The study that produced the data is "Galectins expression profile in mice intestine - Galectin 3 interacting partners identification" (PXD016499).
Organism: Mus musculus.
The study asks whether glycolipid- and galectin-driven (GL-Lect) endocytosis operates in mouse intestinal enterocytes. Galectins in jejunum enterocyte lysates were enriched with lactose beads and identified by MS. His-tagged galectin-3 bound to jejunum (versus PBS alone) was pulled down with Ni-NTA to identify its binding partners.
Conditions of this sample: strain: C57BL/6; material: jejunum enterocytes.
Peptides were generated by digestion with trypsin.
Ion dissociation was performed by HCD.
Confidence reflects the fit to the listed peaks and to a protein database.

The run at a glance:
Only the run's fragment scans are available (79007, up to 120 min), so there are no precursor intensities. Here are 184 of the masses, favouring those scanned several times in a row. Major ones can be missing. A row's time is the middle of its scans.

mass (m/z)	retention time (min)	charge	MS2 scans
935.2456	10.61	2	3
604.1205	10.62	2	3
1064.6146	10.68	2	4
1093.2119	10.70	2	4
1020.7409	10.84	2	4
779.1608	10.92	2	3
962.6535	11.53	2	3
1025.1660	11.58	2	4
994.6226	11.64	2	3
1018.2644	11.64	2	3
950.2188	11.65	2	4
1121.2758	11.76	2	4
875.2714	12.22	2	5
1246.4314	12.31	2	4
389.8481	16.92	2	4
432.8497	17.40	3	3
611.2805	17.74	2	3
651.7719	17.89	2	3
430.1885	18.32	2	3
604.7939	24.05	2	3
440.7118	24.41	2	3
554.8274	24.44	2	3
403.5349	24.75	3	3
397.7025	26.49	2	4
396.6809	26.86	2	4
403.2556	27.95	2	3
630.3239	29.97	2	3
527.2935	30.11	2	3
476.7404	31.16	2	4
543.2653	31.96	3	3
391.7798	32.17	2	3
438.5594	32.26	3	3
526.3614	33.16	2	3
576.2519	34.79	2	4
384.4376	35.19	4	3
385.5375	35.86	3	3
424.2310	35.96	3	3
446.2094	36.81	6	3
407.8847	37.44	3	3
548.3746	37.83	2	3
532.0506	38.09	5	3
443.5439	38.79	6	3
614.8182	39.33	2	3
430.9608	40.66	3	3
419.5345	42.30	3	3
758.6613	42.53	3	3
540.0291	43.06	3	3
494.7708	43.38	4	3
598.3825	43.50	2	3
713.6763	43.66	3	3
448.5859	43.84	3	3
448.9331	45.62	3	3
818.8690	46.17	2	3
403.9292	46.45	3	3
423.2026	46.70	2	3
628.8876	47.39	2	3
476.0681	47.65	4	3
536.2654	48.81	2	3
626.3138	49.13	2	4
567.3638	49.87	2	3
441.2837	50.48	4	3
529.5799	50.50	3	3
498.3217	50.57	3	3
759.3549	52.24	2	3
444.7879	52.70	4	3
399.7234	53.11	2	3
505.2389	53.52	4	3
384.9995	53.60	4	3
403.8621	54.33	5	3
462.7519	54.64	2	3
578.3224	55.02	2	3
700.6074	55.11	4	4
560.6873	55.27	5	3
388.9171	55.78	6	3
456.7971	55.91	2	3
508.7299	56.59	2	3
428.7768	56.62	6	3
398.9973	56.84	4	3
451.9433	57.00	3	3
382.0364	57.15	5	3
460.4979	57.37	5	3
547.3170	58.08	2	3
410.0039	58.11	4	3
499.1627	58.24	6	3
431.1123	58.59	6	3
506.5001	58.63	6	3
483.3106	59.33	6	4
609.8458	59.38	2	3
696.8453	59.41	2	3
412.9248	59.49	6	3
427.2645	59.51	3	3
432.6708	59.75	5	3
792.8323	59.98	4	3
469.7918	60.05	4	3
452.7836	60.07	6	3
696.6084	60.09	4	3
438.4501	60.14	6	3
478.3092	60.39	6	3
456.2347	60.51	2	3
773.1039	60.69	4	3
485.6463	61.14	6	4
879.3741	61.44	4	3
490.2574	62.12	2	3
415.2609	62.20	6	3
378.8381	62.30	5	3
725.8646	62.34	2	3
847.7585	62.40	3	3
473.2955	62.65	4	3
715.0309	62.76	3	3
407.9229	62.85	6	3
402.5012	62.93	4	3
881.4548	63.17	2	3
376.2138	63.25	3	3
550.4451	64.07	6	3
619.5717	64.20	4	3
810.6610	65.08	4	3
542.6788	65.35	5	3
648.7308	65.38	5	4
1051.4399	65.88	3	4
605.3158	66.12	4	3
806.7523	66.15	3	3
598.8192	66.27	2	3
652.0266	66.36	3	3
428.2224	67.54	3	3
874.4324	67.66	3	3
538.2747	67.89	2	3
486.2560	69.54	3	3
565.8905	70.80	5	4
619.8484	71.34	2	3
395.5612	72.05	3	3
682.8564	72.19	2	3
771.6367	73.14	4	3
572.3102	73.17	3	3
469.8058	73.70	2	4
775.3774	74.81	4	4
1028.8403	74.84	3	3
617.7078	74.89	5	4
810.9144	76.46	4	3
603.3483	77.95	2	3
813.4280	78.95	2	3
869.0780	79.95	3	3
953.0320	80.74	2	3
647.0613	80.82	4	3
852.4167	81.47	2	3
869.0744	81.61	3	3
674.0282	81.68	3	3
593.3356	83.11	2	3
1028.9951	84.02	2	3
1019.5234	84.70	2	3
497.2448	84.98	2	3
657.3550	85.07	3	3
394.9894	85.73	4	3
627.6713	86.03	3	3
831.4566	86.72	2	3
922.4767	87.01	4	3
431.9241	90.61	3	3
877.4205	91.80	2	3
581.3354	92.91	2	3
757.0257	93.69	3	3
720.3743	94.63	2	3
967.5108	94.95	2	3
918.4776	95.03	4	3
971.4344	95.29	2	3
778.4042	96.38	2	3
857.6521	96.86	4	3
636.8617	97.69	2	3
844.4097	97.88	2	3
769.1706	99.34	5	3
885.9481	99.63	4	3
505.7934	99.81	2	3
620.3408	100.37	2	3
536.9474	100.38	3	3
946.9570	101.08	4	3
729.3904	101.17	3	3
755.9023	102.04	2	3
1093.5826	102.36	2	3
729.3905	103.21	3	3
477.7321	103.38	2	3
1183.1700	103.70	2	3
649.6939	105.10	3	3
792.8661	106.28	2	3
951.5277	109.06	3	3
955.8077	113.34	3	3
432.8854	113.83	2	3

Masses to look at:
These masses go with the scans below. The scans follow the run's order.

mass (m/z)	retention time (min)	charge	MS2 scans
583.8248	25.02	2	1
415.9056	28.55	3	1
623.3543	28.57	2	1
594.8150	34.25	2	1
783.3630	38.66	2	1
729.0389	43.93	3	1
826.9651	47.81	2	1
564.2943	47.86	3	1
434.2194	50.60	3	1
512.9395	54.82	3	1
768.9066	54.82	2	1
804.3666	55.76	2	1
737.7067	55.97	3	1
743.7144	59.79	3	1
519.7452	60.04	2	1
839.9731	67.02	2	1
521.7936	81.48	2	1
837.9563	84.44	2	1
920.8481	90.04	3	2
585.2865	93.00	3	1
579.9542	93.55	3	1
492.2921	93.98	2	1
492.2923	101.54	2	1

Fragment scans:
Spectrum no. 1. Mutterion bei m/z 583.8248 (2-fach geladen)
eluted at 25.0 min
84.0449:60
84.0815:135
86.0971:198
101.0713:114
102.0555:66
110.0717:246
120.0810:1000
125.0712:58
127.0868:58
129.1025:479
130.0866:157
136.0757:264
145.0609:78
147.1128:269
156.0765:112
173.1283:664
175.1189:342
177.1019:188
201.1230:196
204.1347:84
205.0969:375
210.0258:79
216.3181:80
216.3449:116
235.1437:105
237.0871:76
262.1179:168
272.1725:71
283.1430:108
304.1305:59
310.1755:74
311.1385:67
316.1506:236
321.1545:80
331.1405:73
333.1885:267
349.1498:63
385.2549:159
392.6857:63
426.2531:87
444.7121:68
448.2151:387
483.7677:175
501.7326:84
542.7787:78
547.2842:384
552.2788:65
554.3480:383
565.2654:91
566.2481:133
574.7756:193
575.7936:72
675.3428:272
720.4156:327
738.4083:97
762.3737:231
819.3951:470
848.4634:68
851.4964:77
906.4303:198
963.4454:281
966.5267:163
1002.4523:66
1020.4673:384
Leading candidate: SIDLKD(+57.02)KYK
Estimated confidence: 0.45
Runners-up: SIDLKDK(+57.02)YK [0.15]; SIDLK(+57.02)DKYK [0.15]
Fragment assignments under the best match: imm. K-NH3 (84.08), imm. L/I (86.10), y1-H2O+ (129.10), y1-NH3+ (130.09), imm. Y (136.08), y1+ (147.11), a2+ (173.13), b2+ (201.12), y2+ (310.18), b3+ (316.15), y6++ (426.25), y7++ (483.77), y5+ (738.41), y6+ (851.50), y7+ (966.53)

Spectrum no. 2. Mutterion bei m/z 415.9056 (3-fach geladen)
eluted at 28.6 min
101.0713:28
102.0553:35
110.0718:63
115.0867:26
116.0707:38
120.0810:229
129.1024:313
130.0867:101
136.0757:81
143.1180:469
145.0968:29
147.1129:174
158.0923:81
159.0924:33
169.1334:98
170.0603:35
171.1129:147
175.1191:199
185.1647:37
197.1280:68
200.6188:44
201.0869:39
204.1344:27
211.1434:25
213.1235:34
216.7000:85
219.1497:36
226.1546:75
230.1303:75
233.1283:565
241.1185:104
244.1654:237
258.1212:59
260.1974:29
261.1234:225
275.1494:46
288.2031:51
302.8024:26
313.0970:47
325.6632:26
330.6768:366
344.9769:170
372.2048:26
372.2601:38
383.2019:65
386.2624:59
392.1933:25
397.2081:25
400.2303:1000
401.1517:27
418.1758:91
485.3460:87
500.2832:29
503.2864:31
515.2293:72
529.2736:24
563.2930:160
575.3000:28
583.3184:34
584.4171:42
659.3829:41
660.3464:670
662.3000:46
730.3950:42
Leading candidate: KEC(+57.02)PFVIKPK
Estimated confidence: 0.99
Runners-up: none
Fragment assignments: imm. E (102.06), imm. F (120.08), y1-H2O+ (129.10), y1-NH3+ (130.09), y1+ (147.11), y2-H2O+ (226.15), b2-NH3+ (241.12), y2+ (244.17), b4++ (258.12), y3+ (372.26), b3-NH3+ (401.15), b3+ (418.18), y4+ (485.35), b4+ (515.23), y5+ (584.42), b5+ (662.30)

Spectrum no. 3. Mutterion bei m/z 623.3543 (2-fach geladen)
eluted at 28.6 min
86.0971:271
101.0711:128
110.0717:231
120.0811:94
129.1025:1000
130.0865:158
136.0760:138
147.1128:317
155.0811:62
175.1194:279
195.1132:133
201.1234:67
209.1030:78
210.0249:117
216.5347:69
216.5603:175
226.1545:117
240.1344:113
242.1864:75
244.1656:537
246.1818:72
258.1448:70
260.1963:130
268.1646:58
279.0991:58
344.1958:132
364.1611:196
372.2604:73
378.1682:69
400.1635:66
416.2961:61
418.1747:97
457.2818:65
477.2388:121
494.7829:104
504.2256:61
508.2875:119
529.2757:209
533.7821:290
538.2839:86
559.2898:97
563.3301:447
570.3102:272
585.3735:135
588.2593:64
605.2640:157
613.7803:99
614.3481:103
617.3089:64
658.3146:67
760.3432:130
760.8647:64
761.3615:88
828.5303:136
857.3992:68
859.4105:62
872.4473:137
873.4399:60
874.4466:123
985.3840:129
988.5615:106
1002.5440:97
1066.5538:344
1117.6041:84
The same neutral mass as scan 2, at another charge and at about the same time. Recurring here: that scan's b3+, y1+, y2+ and y3+.
Leading candidate: KEC(+57.02)PFVIKPK
Estimated confidence: 0.99
Runners-up: none
Fragment assignments: imm. L/I (86.10), imm. F (120.08), y1-H2O+ (129.10), y1-NH3+ (130.09), y1+ (147.11), y2-H2O+ (226.15), b2-H2O+ (240.13), y2+ (244.17), b2+ (258.14), int PFV (344.20), y3+ (372.26), b3-H2O+ (400.16), b3+ (418.17), int PFVI (457.28), y8++ (494.78), int C(+57.02)PFV (504.23), int PFVIK (585.37), precursor-H2O++ (614.35), b6+ (761.36), y7+ (828.53), b7+ (874.45), y8+ (988.56), b8+ (1002.54), y9+ (1117.60)

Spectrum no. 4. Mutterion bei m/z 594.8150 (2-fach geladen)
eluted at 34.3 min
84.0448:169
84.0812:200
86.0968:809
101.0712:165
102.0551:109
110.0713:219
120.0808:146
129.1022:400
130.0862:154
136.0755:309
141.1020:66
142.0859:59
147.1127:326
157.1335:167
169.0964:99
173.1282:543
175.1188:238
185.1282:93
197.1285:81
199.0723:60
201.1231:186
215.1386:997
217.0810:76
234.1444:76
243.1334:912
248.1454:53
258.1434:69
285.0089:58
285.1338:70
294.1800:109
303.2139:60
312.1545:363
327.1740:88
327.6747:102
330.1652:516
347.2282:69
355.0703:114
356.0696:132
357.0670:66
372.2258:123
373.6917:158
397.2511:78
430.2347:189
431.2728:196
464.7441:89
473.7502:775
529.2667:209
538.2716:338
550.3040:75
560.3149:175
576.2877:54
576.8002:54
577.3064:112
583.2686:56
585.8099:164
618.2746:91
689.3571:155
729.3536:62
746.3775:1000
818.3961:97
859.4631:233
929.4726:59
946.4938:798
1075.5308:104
Leading candidate: LESLGEEQRK
Estimated confidence: 0.99
Runners-up: none
Fragment assignments: imm. E-H2O (84.04), imm. K-NH3 (84.08), imm. L/I (86.10), imm. Q (101.07), imm. E (102.06), y1-H2O+ (129.10), y1-NH3+ (130.09), y1+ (147.11), int SL-CO (173.13), int ES-H2O (199.07), int SL (201.12), a2+ (215.14), int ES (217.08), b2+ (243.13), int SLG (258.14), y2+ (303.21), b3-H2O+ (312.15), b3+ (330.17), y6++ (373.69), y7++ (430.23), y3+ (431.27), y8-H2O++ (464.74), y8++ (473.75), y9-H2O++ (529.27), y9++ (538.27), y4+ (560.31), precursor-H2O++ (585.81), y5+ (689.36), y6-NH3+ (729.35), y6+ (746.38), y7+ (859.46), y8-NH3+ (929.47), y8+ (946.49), y9+ (1075.53)

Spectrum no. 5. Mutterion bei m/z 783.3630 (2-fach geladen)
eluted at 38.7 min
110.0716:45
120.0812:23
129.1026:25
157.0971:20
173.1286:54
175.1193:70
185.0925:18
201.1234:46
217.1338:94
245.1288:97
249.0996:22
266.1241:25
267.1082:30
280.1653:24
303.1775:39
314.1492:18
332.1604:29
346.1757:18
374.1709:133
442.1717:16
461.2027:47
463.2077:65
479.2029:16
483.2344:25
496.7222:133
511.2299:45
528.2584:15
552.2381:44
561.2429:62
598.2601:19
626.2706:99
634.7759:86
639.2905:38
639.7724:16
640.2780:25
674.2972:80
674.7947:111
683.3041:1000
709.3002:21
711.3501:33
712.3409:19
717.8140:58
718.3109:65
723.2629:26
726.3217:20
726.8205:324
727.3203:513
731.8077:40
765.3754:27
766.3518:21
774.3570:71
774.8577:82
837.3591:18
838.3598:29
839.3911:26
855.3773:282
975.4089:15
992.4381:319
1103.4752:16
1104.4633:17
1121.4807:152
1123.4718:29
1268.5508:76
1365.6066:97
Leading candidate: ISPFEHQTYC(+57.02)QR
Estimated confidence: 0.99
Runners-up: none
Fragment assignments: imm. H (110.07), imm. F (120.08), int SP-CO (157.10), a2+ (173.13), y1+ (175.12), int SP (185.09), b2+ (201.12), int PF-CO (217.13), int PF (245.13), int EH-H2O (249.10), int HQ (266.12), int EH (267.11), b3-H2O+ (280.17), y2+ (303.18), int SPF-H2O (314.15), int SPF (332.16), int PFE (374.17), int SPFE (461.20), y3+ (463.21), y7++ (496.72), int PFEH (511.23), y8-H2O++ (552.24), y8++ (561.24), y4+ (626.27), y9++ (634.78), int PFEHQ (639.29), y10-H2O++ (674.30), y10-NH3++ (674.79), y10++ (683.30), b6+ (711.35), y11-H2O++ (717.81), y11-NH3++ (718.31), y11++ (726.82), y5+ (727.32), precursor-H2O++ (774.36), precursor-H2O++ M+1 (774.86), y6+ (855.38), y7-NH3+ (975.41), y7+ (992.44), y8-H2O+ (1103.48), y8-NH3+ (1104.46), y8+ (1121.48), y9+ (1268.55), y10+ (1365.61)

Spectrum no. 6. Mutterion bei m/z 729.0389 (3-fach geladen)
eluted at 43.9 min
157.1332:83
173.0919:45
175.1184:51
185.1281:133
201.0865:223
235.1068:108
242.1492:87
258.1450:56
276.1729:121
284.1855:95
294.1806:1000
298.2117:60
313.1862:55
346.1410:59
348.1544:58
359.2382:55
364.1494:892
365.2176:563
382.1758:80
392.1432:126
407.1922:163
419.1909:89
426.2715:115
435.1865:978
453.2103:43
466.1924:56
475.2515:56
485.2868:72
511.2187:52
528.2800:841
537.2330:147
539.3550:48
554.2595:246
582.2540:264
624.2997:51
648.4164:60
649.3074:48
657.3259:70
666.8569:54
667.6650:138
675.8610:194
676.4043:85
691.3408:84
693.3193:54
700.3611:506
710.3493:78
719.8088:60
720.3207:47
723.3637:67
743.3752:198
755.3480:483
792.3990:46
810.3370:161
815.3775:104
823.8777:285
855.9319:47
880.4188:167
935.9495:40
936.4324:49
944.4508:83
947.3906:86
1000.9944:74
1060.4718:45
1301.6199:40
Leading candidate: LALQLHPDRNPDDPQAQEK
Estimated confidence: 0.99
Runners-up: none
Fragment assignments: a2+ (157.13), b2+ (185.13), y2-H2O+ (258.15), b3+ (298.21), int ALQ (313.19), b4+ (426.27), y4+ (475.25), b5+ (539.36), int PQAQE (554.26), y11++ (649.31), y17+++ (667.67), y18+++ (691.34), y6+ (700.36), precursor-NH3+++ (723.36), b13++ (743.38), y13++ (755.35), y14++ (823.88), b15++ (855.93), y15++ (880.42), y16++ (944.45), y17++ (1000.99)

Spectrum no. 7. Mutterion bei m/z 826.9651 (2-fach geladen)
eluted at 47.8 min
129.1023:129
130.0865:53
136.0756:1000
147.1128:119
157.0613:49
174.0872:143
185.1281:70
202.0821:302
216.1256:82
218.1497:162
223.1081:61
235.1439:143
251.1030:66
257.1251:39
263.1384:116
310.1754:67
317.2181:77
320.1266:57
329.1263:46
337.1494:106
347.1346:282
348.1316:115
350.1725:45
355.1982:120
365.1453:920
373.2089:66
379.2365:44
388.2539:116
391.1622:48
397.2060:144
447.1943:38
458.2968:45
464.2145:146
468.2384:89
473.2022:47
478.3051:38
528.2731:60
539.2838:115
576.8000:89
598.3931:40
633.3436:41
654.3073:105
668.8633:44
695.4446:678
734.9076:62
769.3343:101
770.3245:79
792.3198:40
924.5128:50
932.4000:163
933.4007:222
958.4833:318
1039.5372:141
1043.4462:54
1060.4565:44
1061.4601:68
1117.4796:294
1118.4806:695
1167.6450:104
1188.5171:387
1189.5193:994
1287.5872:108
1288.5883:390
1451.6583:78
Leading candidate: IASTLKDNDPPIAVAK
Estimated confidence: 0.99
Runners-up: none
Fragment assignments: y1-H2O+ (129.10), y1-NH3+ (130.09), y1+ (147.11), b2+ (185.13), y2+ (218.15), y3+ (317.22), b4-H2O+ (355.20), b4+ (373.21), int PPIA (379.24), y4+ (388.25), int KDND (473.20), int PPIAV (478.31), b10++ (528.27), b11++ (576.80), y6+ (598.39), b12++ (633.34), b13++ (668.86), y7+ (695.44), y14++ (734.91), y9+ (924.51), b9+ (958.48), y10+ (1039.54), y11+ (1167.65)
Likely also present: NSYVAGQYDDAASYK, charge 2, m/z 826.37; its peaks: b2+ (202.08), y2+ (310.18), b3+ (365.15), y3+ (397.21), b4+ (464.21), y5+ (539.28), y6+ (654.31), y7+ (769.33), y8+ (932.40), y9+ (1060.46), y10+ (1117.48), y11+ (1188.52), y12+ (1287.59)

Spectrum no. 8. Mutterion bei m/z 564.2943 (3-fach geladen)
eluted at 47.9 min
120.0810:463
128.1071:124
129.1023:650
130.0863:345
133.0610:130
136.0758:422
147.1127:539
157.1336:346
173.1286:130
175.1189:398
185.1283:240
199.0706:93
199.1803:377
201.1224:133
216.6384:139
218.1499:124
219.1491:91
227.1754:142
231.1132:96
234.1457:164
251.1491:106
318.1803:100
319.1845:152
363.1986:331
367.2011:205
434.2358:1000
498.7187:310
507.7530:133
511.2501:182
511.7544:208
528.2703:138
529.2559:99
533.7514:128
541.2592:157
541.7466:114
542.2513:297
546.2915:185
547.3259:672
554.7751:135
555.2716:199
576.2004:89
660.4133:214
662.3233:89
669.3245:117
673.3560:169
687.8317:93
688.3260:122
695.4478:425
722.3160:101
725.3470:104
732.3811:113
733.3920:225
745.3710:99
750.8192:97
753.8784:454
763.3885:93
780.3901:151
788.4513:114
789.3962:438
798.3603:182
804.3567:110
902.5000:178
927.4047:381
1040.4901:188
Leading candidate: IASTLKDNDPPIAVAK, carrying a calcium ion in place of two protons (+37.947 Da) at an undetermined site
Estimated confidence: 0.40
Runners-up: none
Fragment assignments: y1-H2O+ (129.10), y1-NH3+ (130.09), y1+ (147.11), a2+ (157.13), b2+ (185.13), y2-NH3+ (201.12), y2+ (218.15), b9++ (498.72), b13++ (687.83), y7+ (695.45), y14-NH3++ (745.37), y14++ (753.88), y15-H2O++ (780.39), y15++ (789.40)

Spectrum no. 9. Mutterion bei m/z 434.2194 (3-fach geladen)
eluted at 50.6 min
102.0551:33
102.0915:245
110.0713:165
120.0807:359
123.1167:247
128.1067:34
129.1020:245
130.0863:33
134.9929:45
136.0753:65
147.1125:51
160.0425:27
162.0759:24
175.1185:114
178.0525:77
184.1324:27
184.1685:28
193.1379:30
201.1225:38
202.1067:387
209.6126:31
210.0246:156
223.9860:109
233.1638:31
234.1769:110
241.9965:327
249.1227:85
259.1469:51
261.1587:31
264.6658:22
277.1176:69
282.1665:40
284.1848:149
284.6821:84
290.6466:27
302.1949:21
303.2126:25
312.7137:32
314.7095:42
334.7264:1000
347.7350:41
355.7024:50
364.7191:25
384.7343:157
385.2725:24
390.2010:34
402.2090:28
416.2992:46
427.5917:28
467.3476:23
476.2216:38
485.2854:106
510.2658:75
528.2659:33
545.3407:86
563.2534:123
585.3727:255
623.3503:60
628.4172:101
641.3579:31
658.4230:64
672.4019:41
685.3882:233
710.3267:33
Leading candidate: HKPDLFSWDR
Estimated confidence: 0.90
Runners-up: none
Fragment assignments: imm. H (110.07), imm. F (120.08), y1+ (175.12), y3+ (476.22), y4+ (563.25), y5+ (710.33)

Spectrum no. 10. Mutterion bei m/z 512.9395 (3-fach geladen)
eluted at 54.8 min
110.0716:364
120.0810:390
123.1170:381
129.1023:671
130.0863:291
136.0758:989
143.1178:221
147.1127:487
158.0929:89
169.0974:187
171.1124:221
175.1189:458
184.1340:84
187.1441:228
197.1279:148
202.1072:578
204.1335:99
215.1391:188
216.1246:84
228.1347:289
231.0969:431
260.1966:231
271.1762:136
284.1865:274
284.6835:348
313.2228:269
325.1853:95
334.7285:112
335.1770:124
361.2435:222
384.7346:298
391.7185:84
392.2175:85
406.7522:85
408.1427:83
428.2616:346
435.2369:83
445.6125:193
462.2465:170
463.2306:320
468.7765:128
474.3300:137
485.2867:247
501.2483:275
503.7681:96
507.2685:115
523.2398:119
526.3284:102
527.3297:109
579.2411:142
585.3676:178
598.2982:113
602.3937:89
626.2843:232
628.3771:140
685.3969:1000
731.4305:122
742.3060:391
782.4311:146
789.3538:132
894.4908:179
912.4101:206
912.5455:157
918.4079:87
Leading candidate: QTIHYYEQITLK
Estimated confidence: 0.99
Runners-up: none
Fragment assignments: imm. H (110.07), y1-H2O+ (129.10), y1-NH3+ (130.09), imm. Y (136.08), y1+ (147.11), y2+ (260.20), b3-H2O+ (325.19), y3+ (361.24), b4-H2O+ (462.25), b4-NH3+ (463.23), y4+ (474.33), precursor-NH3+++ (507.27), b8-H2O++ (523.24), y5-NH3+ (585.37), y5+ (602.39), b5-NH3+ (626.28), y6+ (731.43), b6-NH3+ (789.35), y7+ (894.49), b7-NH3+ (918.41)

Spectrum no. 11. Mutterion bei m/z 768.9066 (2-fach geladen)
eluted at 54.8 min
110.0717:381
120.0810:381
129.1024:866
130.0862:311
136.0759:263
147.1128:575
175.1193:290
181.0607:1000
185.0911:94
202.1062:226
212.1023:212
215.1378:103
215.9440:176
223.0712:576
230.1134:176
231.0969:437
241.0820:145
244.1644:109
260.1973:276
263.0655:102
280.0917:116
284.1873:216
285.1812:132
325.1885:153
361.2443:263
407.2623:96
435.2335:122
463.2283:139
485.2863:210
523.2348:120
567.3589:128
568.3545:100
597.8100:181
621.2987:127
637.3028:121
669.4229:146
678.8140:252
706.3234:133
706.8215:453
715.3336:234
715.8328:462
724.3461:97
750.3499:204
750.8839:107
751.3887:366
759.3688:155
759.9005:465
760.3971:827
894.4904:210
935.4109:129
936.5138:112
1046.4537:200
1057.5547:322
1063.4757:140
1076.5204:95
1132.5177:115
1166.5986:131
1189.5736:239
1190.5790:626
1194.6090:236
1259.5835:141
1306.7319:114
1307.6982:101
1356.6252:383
The same neutral mass as scan 10, at another charge and at about the same time. Recurring here: scan 10's y1+, y2+, y3+ and y7+.
Leading candidate: QTIHYYEQITLK
Estimated confidence: 0.99
Runners-up: none
Fragment assignments: imm. H (110.07), y1-H2O+ (129.10), y1-NH3+ (130.09), imm. Y (136.08), y1+ (147.11), b2-H2O+ (212.10), b2+ (230.11), y2+ (260.20), b3-H2O+ (325.19), y3+ (361.24), b4-NH3+ (463.23), b8-H2O++ (523.23), y9++ (597.81), precursor-H2O++ (759.90), precursor-NH3++ (760.40), y7+ (894.49), b8-NH3+ (1046.45), y8+ (1057.55), b8+ (1063.48), y9+ (1194.61), y10+ (1307.70)

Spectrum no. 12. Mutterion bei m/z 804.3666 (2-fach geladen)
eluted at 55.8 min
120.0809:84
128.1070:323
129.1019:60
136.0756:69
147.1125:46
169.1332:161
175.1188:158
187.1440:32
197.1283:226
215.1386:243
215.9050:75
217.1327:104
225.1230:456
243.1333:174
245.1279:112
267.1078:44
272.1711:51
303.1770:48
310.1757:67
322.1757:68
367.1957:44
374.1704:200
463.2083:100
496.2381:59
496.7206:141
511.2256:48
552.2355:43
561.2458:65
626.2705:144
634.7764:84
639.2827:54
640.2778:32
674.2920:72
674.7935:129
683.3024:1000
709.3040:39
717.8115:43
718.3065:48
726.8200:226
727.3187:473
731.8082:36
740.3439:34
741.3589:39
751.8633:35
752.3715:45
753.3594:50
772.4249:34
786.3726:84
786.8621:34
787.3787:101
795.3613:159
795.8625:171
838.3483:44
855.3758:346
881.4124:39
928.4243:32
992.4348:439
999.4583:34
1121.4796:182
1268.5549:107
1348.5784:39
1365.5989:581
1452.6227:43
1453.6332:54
Relative to scan 5, the neutral mass is about 42.01 Da heavier. Shared peaks include scan 5's y7++, y8+, y8++, y9+, y9++, y10+, y10++ and y11++. Shifted by that mass: that scan's b2+ to 243.13, b6+ to 753.36.
Leading candidate: (+42.01)-ISPFEHQTYC(+57.02)QR
Estimated confidence: 0.90
Runners-up: none
Fragment assignments: imm. F (120.08), a1+ (128.11), imm. Y (136.08), y1+ (175.12), a2+ (215.14), int PF-CO (217.13), b2-H2O+ (225.12), b2+ (243.13), int PF (245.13), int EH (267.11), y2+ (303.18), b3-H2O+ (322.18), int PFE (374.17), y3+ (463.21), y7++ (496.72), int PFEH (511.23), y8-H2O++ (552.24), y8++ (561.25), y4+ (626.27), y9++ (634.78), y10-H2O++ (674.29), y10-NH3++ (674.79), y10++ (683.30), y5-H2O+ (709.30), y11-H2O++ (717.81), y11-NH3++ (718.31), y11++ (726.82), y5+ (727.32), b6+ (753.36), precursor-H2O++ (795.36), precursor-H2O++ M+1 (795.86), y6-NH3+ (838.35), y6+ (855.38), b7+ (881.41), y7+ (992.43), y8+ (1121.48), y9+ (1268.55), y10-NH3+ (1348.58), y10+ (1365.60), y11+ (1452.62), y11+ M+1 (1453.63)

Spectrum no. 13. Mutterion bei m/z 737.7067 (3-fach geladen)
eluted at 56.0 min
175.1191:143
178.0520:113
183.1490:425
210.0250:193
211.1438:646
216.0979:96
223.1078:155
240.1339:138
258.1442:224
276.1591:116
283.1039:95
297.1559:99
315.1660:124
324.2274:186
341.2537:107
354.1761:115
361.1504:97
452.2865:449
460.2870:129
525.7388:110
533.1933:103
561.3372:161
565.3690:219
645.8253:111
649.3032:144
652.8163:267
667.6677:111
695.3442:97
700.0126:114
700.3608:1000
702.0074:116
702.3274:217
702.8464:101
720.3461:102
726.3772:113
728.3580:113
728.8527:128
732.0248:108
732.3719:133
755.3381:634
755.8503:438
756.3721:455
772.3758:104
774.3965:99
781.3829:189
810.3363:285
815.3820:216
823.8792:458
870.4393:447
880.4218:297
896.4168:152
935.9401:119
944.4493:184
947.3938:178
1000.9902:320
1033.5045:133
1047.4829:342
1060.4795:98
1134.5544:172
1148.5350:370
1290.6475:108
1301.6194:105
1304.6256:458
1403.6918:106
Against scan 6, this peptide measures about 26.00 Da heavier. The peaks in common include scan 6's y6+, y11++, y14++, y15++, y16++, y17++ and y17+++. Shifted by that mass, divided by the ion's charge: that scan's b4+ to 452.29, b5+ to 565.37, b13++ to 756.37.
Leading candidate: (+26.02)-LALQLHPDRNPDDPQAQEK
Estimated confidence: 0.85
Runners-up: none
Fragment assignments: a2+ (183.15), b2+ (211.14), y2-H2O+ (258.14), y2+ (276.16), int PQA (297.16), b3+ (324.23), b4+ (452.29), b5+ (565.37), y11++ (649.30), y17+++ (667.67), y6+ (700.36), precursor-NH3+++ (732.02), b13++ (756.37), y7+ (815.38), y14++ (823.88), y15++ (880.42), y16-NH3++ (935.94), y16++ (944.45), y17++ (1000.99)

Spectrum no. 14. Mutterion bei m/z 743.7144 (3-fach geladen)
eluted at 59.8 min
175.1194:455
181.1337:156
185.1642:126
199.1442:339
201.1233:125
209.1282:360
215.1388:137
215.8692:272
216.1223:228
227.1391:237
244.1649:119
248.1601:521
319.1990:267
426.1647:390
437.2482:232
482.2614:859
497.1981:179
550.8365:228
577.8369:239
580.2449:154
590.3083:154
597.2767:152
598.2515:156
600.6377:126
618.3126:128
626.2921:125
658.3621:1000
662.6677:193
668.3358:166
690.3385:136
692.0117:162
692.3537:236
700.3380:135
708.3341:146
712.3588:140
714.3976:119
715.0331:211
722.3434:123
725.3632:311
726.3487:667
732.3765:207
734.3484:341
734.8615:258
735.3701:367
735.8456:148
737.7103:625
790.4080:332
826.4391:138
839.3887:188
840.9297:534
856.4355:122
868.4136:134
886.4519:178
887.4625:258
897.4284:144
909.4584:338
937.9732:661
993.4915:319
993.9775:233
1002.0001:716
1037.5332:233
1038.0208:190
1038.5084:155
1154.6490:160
Leading candidate: (+42.01)-LAQGHTTVAELTQREDVYR
Estimated confidence: 0.75
Runners-up: none
Fragment assignments: y1+ (175.12), a2+ (199.14), b2-H2O+ (209.13), b2+ (227.14), y3+ (437.25), y9++ (590.31), y17+++ (668.34), y18+++ (692.01), b7-NH3+ (734.35), precursor-H2O+++ (737.71), y13++ (790.41), y14++ (840.93), y15++ (909.46), y16++ (937.97), y17-NH3++ (993.49), y17++ (1002.00)

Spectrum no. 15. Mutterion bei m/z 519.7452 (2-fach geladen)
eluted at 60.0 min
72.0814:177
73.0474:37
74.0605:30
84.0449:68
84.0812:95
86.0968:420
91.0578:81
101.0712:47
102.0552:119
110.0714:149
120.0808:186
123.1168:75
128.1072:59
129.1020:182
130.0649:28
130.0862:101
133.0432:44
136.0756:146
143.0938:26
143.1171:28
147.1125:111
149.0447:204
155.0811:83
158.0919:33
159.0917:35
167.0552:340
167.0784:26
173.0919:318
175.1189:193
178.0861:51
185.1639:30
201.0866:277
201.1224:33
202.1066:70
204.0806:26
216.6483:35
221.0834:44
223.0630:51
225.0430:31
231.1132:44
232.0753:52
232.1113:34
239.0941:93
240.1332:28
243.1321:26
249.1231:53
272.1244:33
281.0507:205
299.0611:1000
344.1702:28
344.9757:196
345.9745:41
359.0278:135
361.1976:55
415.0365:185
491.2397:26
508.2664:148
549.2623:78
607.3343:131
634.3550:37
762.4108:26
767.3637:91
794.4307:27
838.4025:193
Leading candidate: AEAC(+57.02)VFWR
Estimated confidence: 0.99
Runners-up: none
Fragment assignments: imm. V (72.08), imm. E-H2O (84.04), imm. E (102.06), imm. F (120.08), imm. C(cam) (133.04), y1-NH3+ (158.09), imm. W (159.09), a2+ (173.09), y1+ (175.12), b2+ (201.09), b3+ (272.12), y2-NH3+ (344.17), y2+ (361.20), y3-NH3+ (491.24), y3+ (508.27), y4+ (607.33), y5+ (767.36), y6+ (838.40)

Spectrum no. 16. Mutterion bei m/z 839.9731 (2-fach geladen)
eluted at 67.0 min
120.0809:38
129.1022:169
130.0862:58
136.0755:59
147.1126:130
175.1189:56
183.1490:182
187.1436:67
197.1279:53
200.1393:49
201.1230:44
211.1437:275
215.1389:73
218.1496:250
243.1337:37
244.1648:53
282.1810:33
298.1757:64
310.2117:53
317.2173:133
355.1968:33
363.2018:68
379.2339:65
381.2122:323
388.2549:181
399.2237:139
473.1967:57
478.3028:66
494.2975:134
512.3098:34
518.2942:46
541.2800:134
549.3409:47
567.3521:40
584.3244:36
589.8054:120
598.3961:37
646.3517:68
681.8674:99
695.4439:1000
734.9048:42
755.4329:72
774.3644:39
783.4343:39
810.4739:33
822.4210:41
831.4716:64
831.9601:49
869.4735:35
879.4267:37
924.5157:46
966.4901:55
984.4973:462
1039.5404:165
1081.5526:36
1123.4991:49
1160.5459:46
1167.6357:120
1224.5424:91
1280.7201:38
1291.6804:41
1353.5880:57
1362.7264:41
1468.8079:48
Compared with scan 7, the neutral mass is about 26.02 Da heavier. Shared peaks include scan 7's y3+, y4+, y6+, y7+, y9+, y10+, y11+ and y14++. Moved by the same mass, divided by the ion's charge: that scan's b2+ to 211.14, b4+ to 399.22, b9+ to 984.50, b10++ to 541.28, b11++ to 589.81.
Leading candidate: (+26.02)-IASTLKDNDPPIAVAK
Estimated confidence: 0.60
Runners-up: none
Fragment assignments: y1-H2O+ (129.10), y1-NH3+ (130.09), y1+ (147.11), a2+ (183.15), int TL-CO (187.14), int TL-H2O (197.13), y2-H2O+ (200.14), y2-NH3+ (201.12), b2+ (211.14), int TL (215.14), y2+ (218.15), int PIA (282.18), b3+ (298.18), y3+ (317.22), int PPIA (379.23), b4-H2O+ (381.21), y4+ (388.25), b4+ (399.22), int KDND (473.20), int PPIAV (478.30), b5-H2O+ (494.30), b5+ (512.31), b10++ (541.28), int PPIAVA (549.34), y11++ (584.32), b11++ (589.81), y6+ (598.40), b12++ (646.35), b13++ (681.87), y7+ (695.44), y14++ (734.90), b7+ (755.43), y8+ (810.47), b8+ (869.47), y9+ (924.52), b9-H2O+ (966.49), b9+ (984.50), y10+ (1039.54), b10+ (1081.55), y11+ (1167.64), y12+ (1280.72), b12+ (1291.68), b13+ (1362.73), y14+ (1468.81)

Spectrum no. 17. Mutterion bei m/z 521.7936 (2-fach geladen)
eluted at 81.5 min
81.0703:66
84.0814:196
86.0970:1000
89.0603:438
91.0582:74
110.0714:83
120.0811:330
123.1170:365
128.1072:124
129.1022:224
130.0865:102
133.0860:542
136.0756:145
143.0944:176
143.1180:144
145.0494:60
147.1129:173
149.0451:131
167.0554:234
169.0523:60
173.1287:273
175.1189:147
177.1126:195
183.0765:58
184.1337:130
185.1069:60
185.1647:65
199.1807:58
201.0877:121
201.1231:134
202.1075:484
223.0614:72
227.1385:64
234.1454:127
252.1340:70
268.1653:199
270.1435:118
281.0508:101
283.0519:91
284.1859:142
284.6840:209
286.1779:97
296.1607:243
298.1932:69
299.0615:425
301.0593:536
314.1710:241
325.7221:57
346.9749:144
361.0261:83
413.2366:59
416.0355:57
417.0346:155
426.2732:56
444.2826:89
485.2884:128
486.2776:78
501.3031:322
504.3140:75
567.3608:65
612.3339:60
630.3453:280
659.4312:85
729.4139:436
Leading candidate: (+42.01)-ASIVEGPLSK
Estimated confidence: 0.99
Runners-up: none
Fragment assignments: imm. K-NH3 (84.08), imm. L/I (86.10), y1-H2O+ (129.10), y1-NH3+ (130.09), y1+ (147.11), b2-H2O+ (183.08), b2+ (201.09), y2+ (234.15), int GPL (268.17), a3+ (286.18), b3-H2O+ (296.16), b3+ (314.17), b4+ (413.24), y4-H2O+ (426.27), y4+ (444.28), y5+ (501.30), y6-H2O+ (612.33), y6+ (630.35), y7+ (729.41)

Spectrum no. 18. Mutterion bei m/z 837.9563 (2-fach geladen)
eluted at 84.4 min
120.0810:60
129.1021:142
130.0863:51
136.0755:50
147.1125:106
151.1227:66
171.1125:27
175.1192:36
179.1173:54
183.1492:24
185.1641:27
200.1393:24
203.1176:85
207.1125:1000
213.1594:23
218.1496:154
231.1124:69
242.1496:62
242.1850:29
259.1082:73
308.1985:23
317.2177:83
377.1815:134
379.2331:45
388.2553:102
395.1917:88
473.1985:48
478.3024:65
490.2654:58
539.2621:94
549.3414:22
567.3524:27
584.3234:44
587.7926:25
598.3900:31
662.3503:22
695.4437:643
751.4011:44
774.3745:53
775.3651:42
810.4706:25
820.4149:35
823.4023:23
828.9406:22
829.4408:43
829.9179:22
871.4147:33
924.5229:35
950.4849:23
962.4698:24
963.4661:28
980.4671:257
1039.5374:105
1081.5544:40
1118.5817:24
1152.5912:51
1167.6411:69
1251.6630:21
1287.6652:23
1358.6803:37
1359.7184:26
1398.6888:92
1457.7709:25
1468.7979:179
Leading candidate: none found

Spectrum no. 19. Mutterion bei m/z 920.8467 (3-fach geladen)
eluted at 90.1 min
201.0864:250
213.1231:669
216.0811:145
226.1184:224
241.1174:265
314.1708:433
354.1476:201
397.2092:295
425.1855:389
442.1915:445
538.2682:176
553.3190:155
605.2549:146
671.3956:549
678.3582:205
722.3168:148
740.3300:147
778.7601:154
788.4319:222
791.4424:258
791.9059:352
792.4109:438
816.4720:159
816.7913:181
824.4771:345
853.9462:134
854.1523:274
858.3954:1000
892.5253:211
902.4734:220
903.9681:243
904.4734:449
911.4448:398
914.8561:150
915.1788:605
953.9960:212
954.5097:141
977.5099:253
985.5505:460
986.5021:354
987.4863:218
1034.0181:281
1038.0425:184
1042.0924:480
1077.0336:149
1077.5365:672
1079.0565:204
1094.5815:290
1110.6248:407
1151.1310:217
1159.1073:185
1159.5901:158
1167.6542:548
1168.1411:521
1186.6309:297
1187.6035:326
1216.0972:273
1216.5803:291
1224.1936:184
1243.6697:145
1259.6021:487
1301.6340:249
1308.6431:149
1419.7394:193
Leading candidate: AEIINHLADLLTDQREEILLANKK
Estimated confidence: 0.99
Runners-up: none
Fragment assignments: b2+ (201.09), b3+ (314.17), y11++ (671.40), b6+ (678.36), b7+ (791.44), y22+++ (854.15), y15++ (892.53), precursor-H2O+++ (914.86), precursor-NH3+++ (915.18), b9+ (977.51), y17++ (985.55), b18++ (1038.04), y18++ (1042.09), b19++ (1094.58), y19++ (1110.62), b20++ (1151.13), y20++ (1167.65), b21++ (1186.63), y21++ (1224.19), b22++ (1243.67), b13+ (1419.74)

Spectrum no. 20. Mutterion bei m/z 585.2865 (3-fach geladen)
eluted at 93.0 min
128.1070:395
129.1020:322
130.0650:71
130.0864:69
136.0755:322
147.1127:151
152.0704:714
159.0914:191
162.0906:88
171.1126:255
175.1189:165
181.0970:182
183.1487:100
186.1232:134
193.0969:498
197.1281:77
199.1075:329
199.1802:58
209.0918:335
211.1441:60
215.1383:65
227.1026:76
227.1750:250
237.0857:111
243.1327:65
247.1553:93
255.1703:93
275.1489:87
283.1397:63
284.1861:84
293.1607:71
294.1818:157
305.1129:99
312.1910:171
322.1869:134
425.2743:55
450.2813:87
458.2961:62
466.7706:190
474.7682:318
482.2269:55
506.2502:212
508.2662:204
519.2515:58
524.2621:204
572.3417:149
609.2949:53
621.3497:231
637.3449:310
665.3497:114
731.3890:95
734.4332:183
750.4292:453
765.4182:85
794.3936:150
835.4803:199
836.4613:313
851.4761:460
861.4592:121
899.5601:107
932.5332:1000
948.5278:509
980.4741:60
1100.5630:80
Leading candidate: (+42.01)-IHPEPGTWEEFLEK
Estimated confidence: 0.40
Runners-up: none
Fragment assignments: a1+ (128.11), y1-H2O+ (129.10), y1-NH3+ (130.09), y1+ (147.11), imm. W (159.09), b2-H2O+ (275.15), b2+ (293.16), y7-NH3++ (482.23), b4+ (519.25), y10-H2O++ (609.29), y5+ (665.35), y6+ (794.39), y7+ (980.47)

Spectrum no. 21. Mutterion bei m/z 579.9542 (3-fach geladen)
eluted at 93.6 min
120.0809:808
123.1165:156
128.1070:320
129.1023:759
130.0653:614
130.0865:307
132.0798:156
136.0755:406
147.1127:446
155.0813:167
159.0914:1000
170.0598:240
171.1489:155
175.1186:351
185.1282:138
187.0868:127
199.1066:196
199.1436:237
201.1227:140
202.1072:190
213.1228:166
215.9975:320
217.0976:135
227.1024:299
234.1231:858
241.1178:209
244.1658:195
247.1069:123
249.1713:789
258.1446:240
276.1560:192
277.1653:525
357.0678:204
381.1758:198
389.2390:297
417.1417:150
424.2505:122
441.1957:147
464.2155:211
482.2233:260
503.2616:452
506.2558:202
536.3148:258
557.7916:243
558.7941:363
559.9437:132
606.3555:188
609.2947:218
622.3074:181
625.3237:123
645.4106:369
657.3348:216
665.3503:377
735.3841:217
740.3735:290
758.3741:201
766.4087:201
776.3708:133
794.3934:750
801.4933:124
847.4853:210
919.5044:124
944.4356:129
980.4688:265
Leading candidate: (+26.02)-IHPEPGTWEEFLEK
Estimated confidence: 0.85
Runners-up: none
Fragment assignments: imm. F (120.08), y1-H2O+ (129.10), y1-NH3+ (130.09), y1+ (147.11), int PG (155.08), imm. W (159.09), int PE-CO (199.11), int PE (227.10), a2+ (249.17), y2-H2O+ (258.14), y2+ (276.16), b2+ (277.17), int PEPG (381.18), y3+ (389.24), y7-NH3++ (482.22), b4+ (503.26), y10-H2O++ (609.29), b6+ (657.33), y5+ (665.35), b7-H2O+ (740.37), y6+ (794.39), y7+ (980.47)

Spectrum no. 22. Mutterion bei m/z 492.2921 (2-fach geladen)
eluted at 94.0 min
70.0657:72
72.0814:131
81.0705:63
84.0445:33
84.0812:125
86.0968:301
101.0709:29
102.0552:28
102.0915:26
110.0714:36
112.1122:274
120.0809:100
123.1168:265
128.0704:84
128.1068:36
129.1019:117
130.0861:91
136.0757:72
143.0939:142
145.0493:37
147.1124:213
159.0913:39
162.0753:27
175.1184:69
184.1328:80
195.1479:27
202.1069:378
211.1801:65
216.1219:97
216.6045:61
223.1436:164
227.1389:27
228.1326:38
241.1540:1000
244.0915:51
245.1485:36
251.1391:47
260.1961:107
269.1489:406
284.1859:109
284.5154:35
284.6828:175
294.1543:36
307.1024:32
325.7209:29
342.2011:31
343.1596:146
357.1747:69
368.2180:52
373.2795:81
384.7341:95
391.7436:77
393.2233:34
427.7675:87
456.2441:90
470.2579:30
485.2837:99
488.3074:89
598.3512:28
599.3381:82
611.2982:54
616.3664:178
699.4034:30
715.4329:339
Leading candidate: (+26.02)-ELVQDLLK
Estimated confidence: 0.85
Runners-up: none
Fragment assignments: imm. V (72.08), imm. E-H2O (84.04), imm. K-NH3 (84.08), imm. L/I (86.10), imm. Q (101.07), imm. E (102.06), a1+ (128.07), y1-H2O+ (129.10), y1-NH3+ (130.09), y1+ (147.11), int VQ (228.13), a2+ (241.15), int QD (244.09), b2-H2O+ (251.14), y2+ (260.20), b2+ (269.15), int DLL (342.20), int VQD (343.16), int QDL (357.17), b3+ (368.22), y3+ (373.28), int LVQD (456.24), int QDLL (470.26), y4+ (488.31), y5-H2O+ (598.35), y5-NH3+ (599.34), b5+ (611.30), y5+ (616.37), y6+ (715.43)

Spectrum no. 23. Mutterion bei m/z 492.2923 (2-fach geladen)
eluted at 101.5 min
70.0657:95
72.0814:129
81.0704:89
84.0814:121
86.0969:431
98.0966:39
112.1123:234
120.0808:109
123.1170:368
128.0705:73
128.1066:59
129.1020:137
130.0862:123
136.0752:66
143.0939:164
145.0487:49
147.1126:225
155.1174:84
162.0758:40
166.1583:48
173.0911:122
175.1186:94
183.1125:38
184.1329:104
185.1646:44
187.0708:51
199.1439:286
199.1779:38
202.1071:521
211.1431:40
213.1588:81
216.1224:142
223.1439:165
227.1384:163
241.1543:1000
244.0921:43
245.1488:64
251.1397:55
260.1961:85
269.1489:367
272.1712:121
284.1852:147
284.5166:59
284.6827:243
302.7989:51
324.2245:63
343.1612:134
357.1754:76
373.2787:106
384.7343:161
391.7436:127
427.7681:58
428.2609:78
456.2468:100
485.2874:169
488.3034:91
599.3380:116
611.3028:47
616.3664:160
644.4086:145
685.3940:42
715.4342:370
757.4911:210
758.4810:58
Same precursor as scan 22, but 8 min later. Shared peaks include scan 22's b2+, b5+, y1+, y2+, y3+, y4+, y5+ and y6+.
Leading candidate: (+26.02)-ELVQDLLK
Estimated confidence: 0.80
Runners-up: none
Fragment assignments: imm. V (72.08), imm. K-NH3 (84.08), imm. L/I (86.10), a1+ (128.07), y1-H2O+ (129.10), y1-NH3+ (130.09), y1+ (147.11), a2+ (241.15), b2-H2O+ (251.14), y2+ (260.20), b2+ (269.15), int VQD (343.16), int QDL (357.18), y3+ (373.28), int LVQD (456.25), y4+ (488.30), y5-NH3+ (599.34), b5+ (611.30), y5+ (616.37), y6+ (715.43)

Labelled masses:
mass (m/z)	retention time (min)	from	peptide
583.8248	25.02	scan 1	SIDLKD(+57.02)KYK (only a guess)
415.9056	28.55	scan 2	KEC(+57.02)PFVIKPK
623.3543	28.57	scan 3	KEC(+57.02)PFVIKPK
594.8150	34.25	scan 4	LESLGEEQRK
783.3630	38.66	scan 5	ISPFEHQTYC(+57.02)QR
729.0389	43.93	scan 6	LALQLHPDRNPDDPQAQEK
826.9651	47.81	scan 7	IASTLKDNDPPIAVAK
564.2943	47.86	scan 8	IASTLKDNDPPIAVAK with a calcium ion in place of two protons (+37.947 Da) (unlocalised) (only a guess)
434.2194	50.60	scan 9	HKPDLFSWDR
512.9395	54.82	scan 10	QTIHYYEQITLK
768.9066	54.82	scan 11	QTIHYYEQITLK
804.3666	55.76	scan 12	(+42.01)-ISPFEHQTYC(+57.02)QR
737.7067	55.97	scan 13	(+26.02)-LALQLHPDRNPDDPQAQEK
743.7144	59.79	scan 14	(+42.01)-LAQGHTTVAELTQREDVYR (uncertain)
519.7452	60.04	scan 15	AEAC(+57.02)VFWR
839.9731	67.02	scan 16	(+26.02)-IASTLKDNDPPIAVAK (uncertain)
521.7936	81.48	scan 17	(+42.01)-ASIVEGPLSK
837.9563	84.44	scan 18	unknown
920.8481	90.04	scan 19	AEIINHLADLLTDQREEILLANKK
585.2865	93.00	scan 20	(+42.01)-IHPEPGTWEEFLEK (only a guess)
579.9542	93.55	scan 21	(+26.02)-IHPEPGTWEEFLEK
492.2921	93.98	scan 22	(+26.02)-ELVQDLLK
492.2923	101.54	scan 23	(+26.02)-ELVQDLLK (uncertain)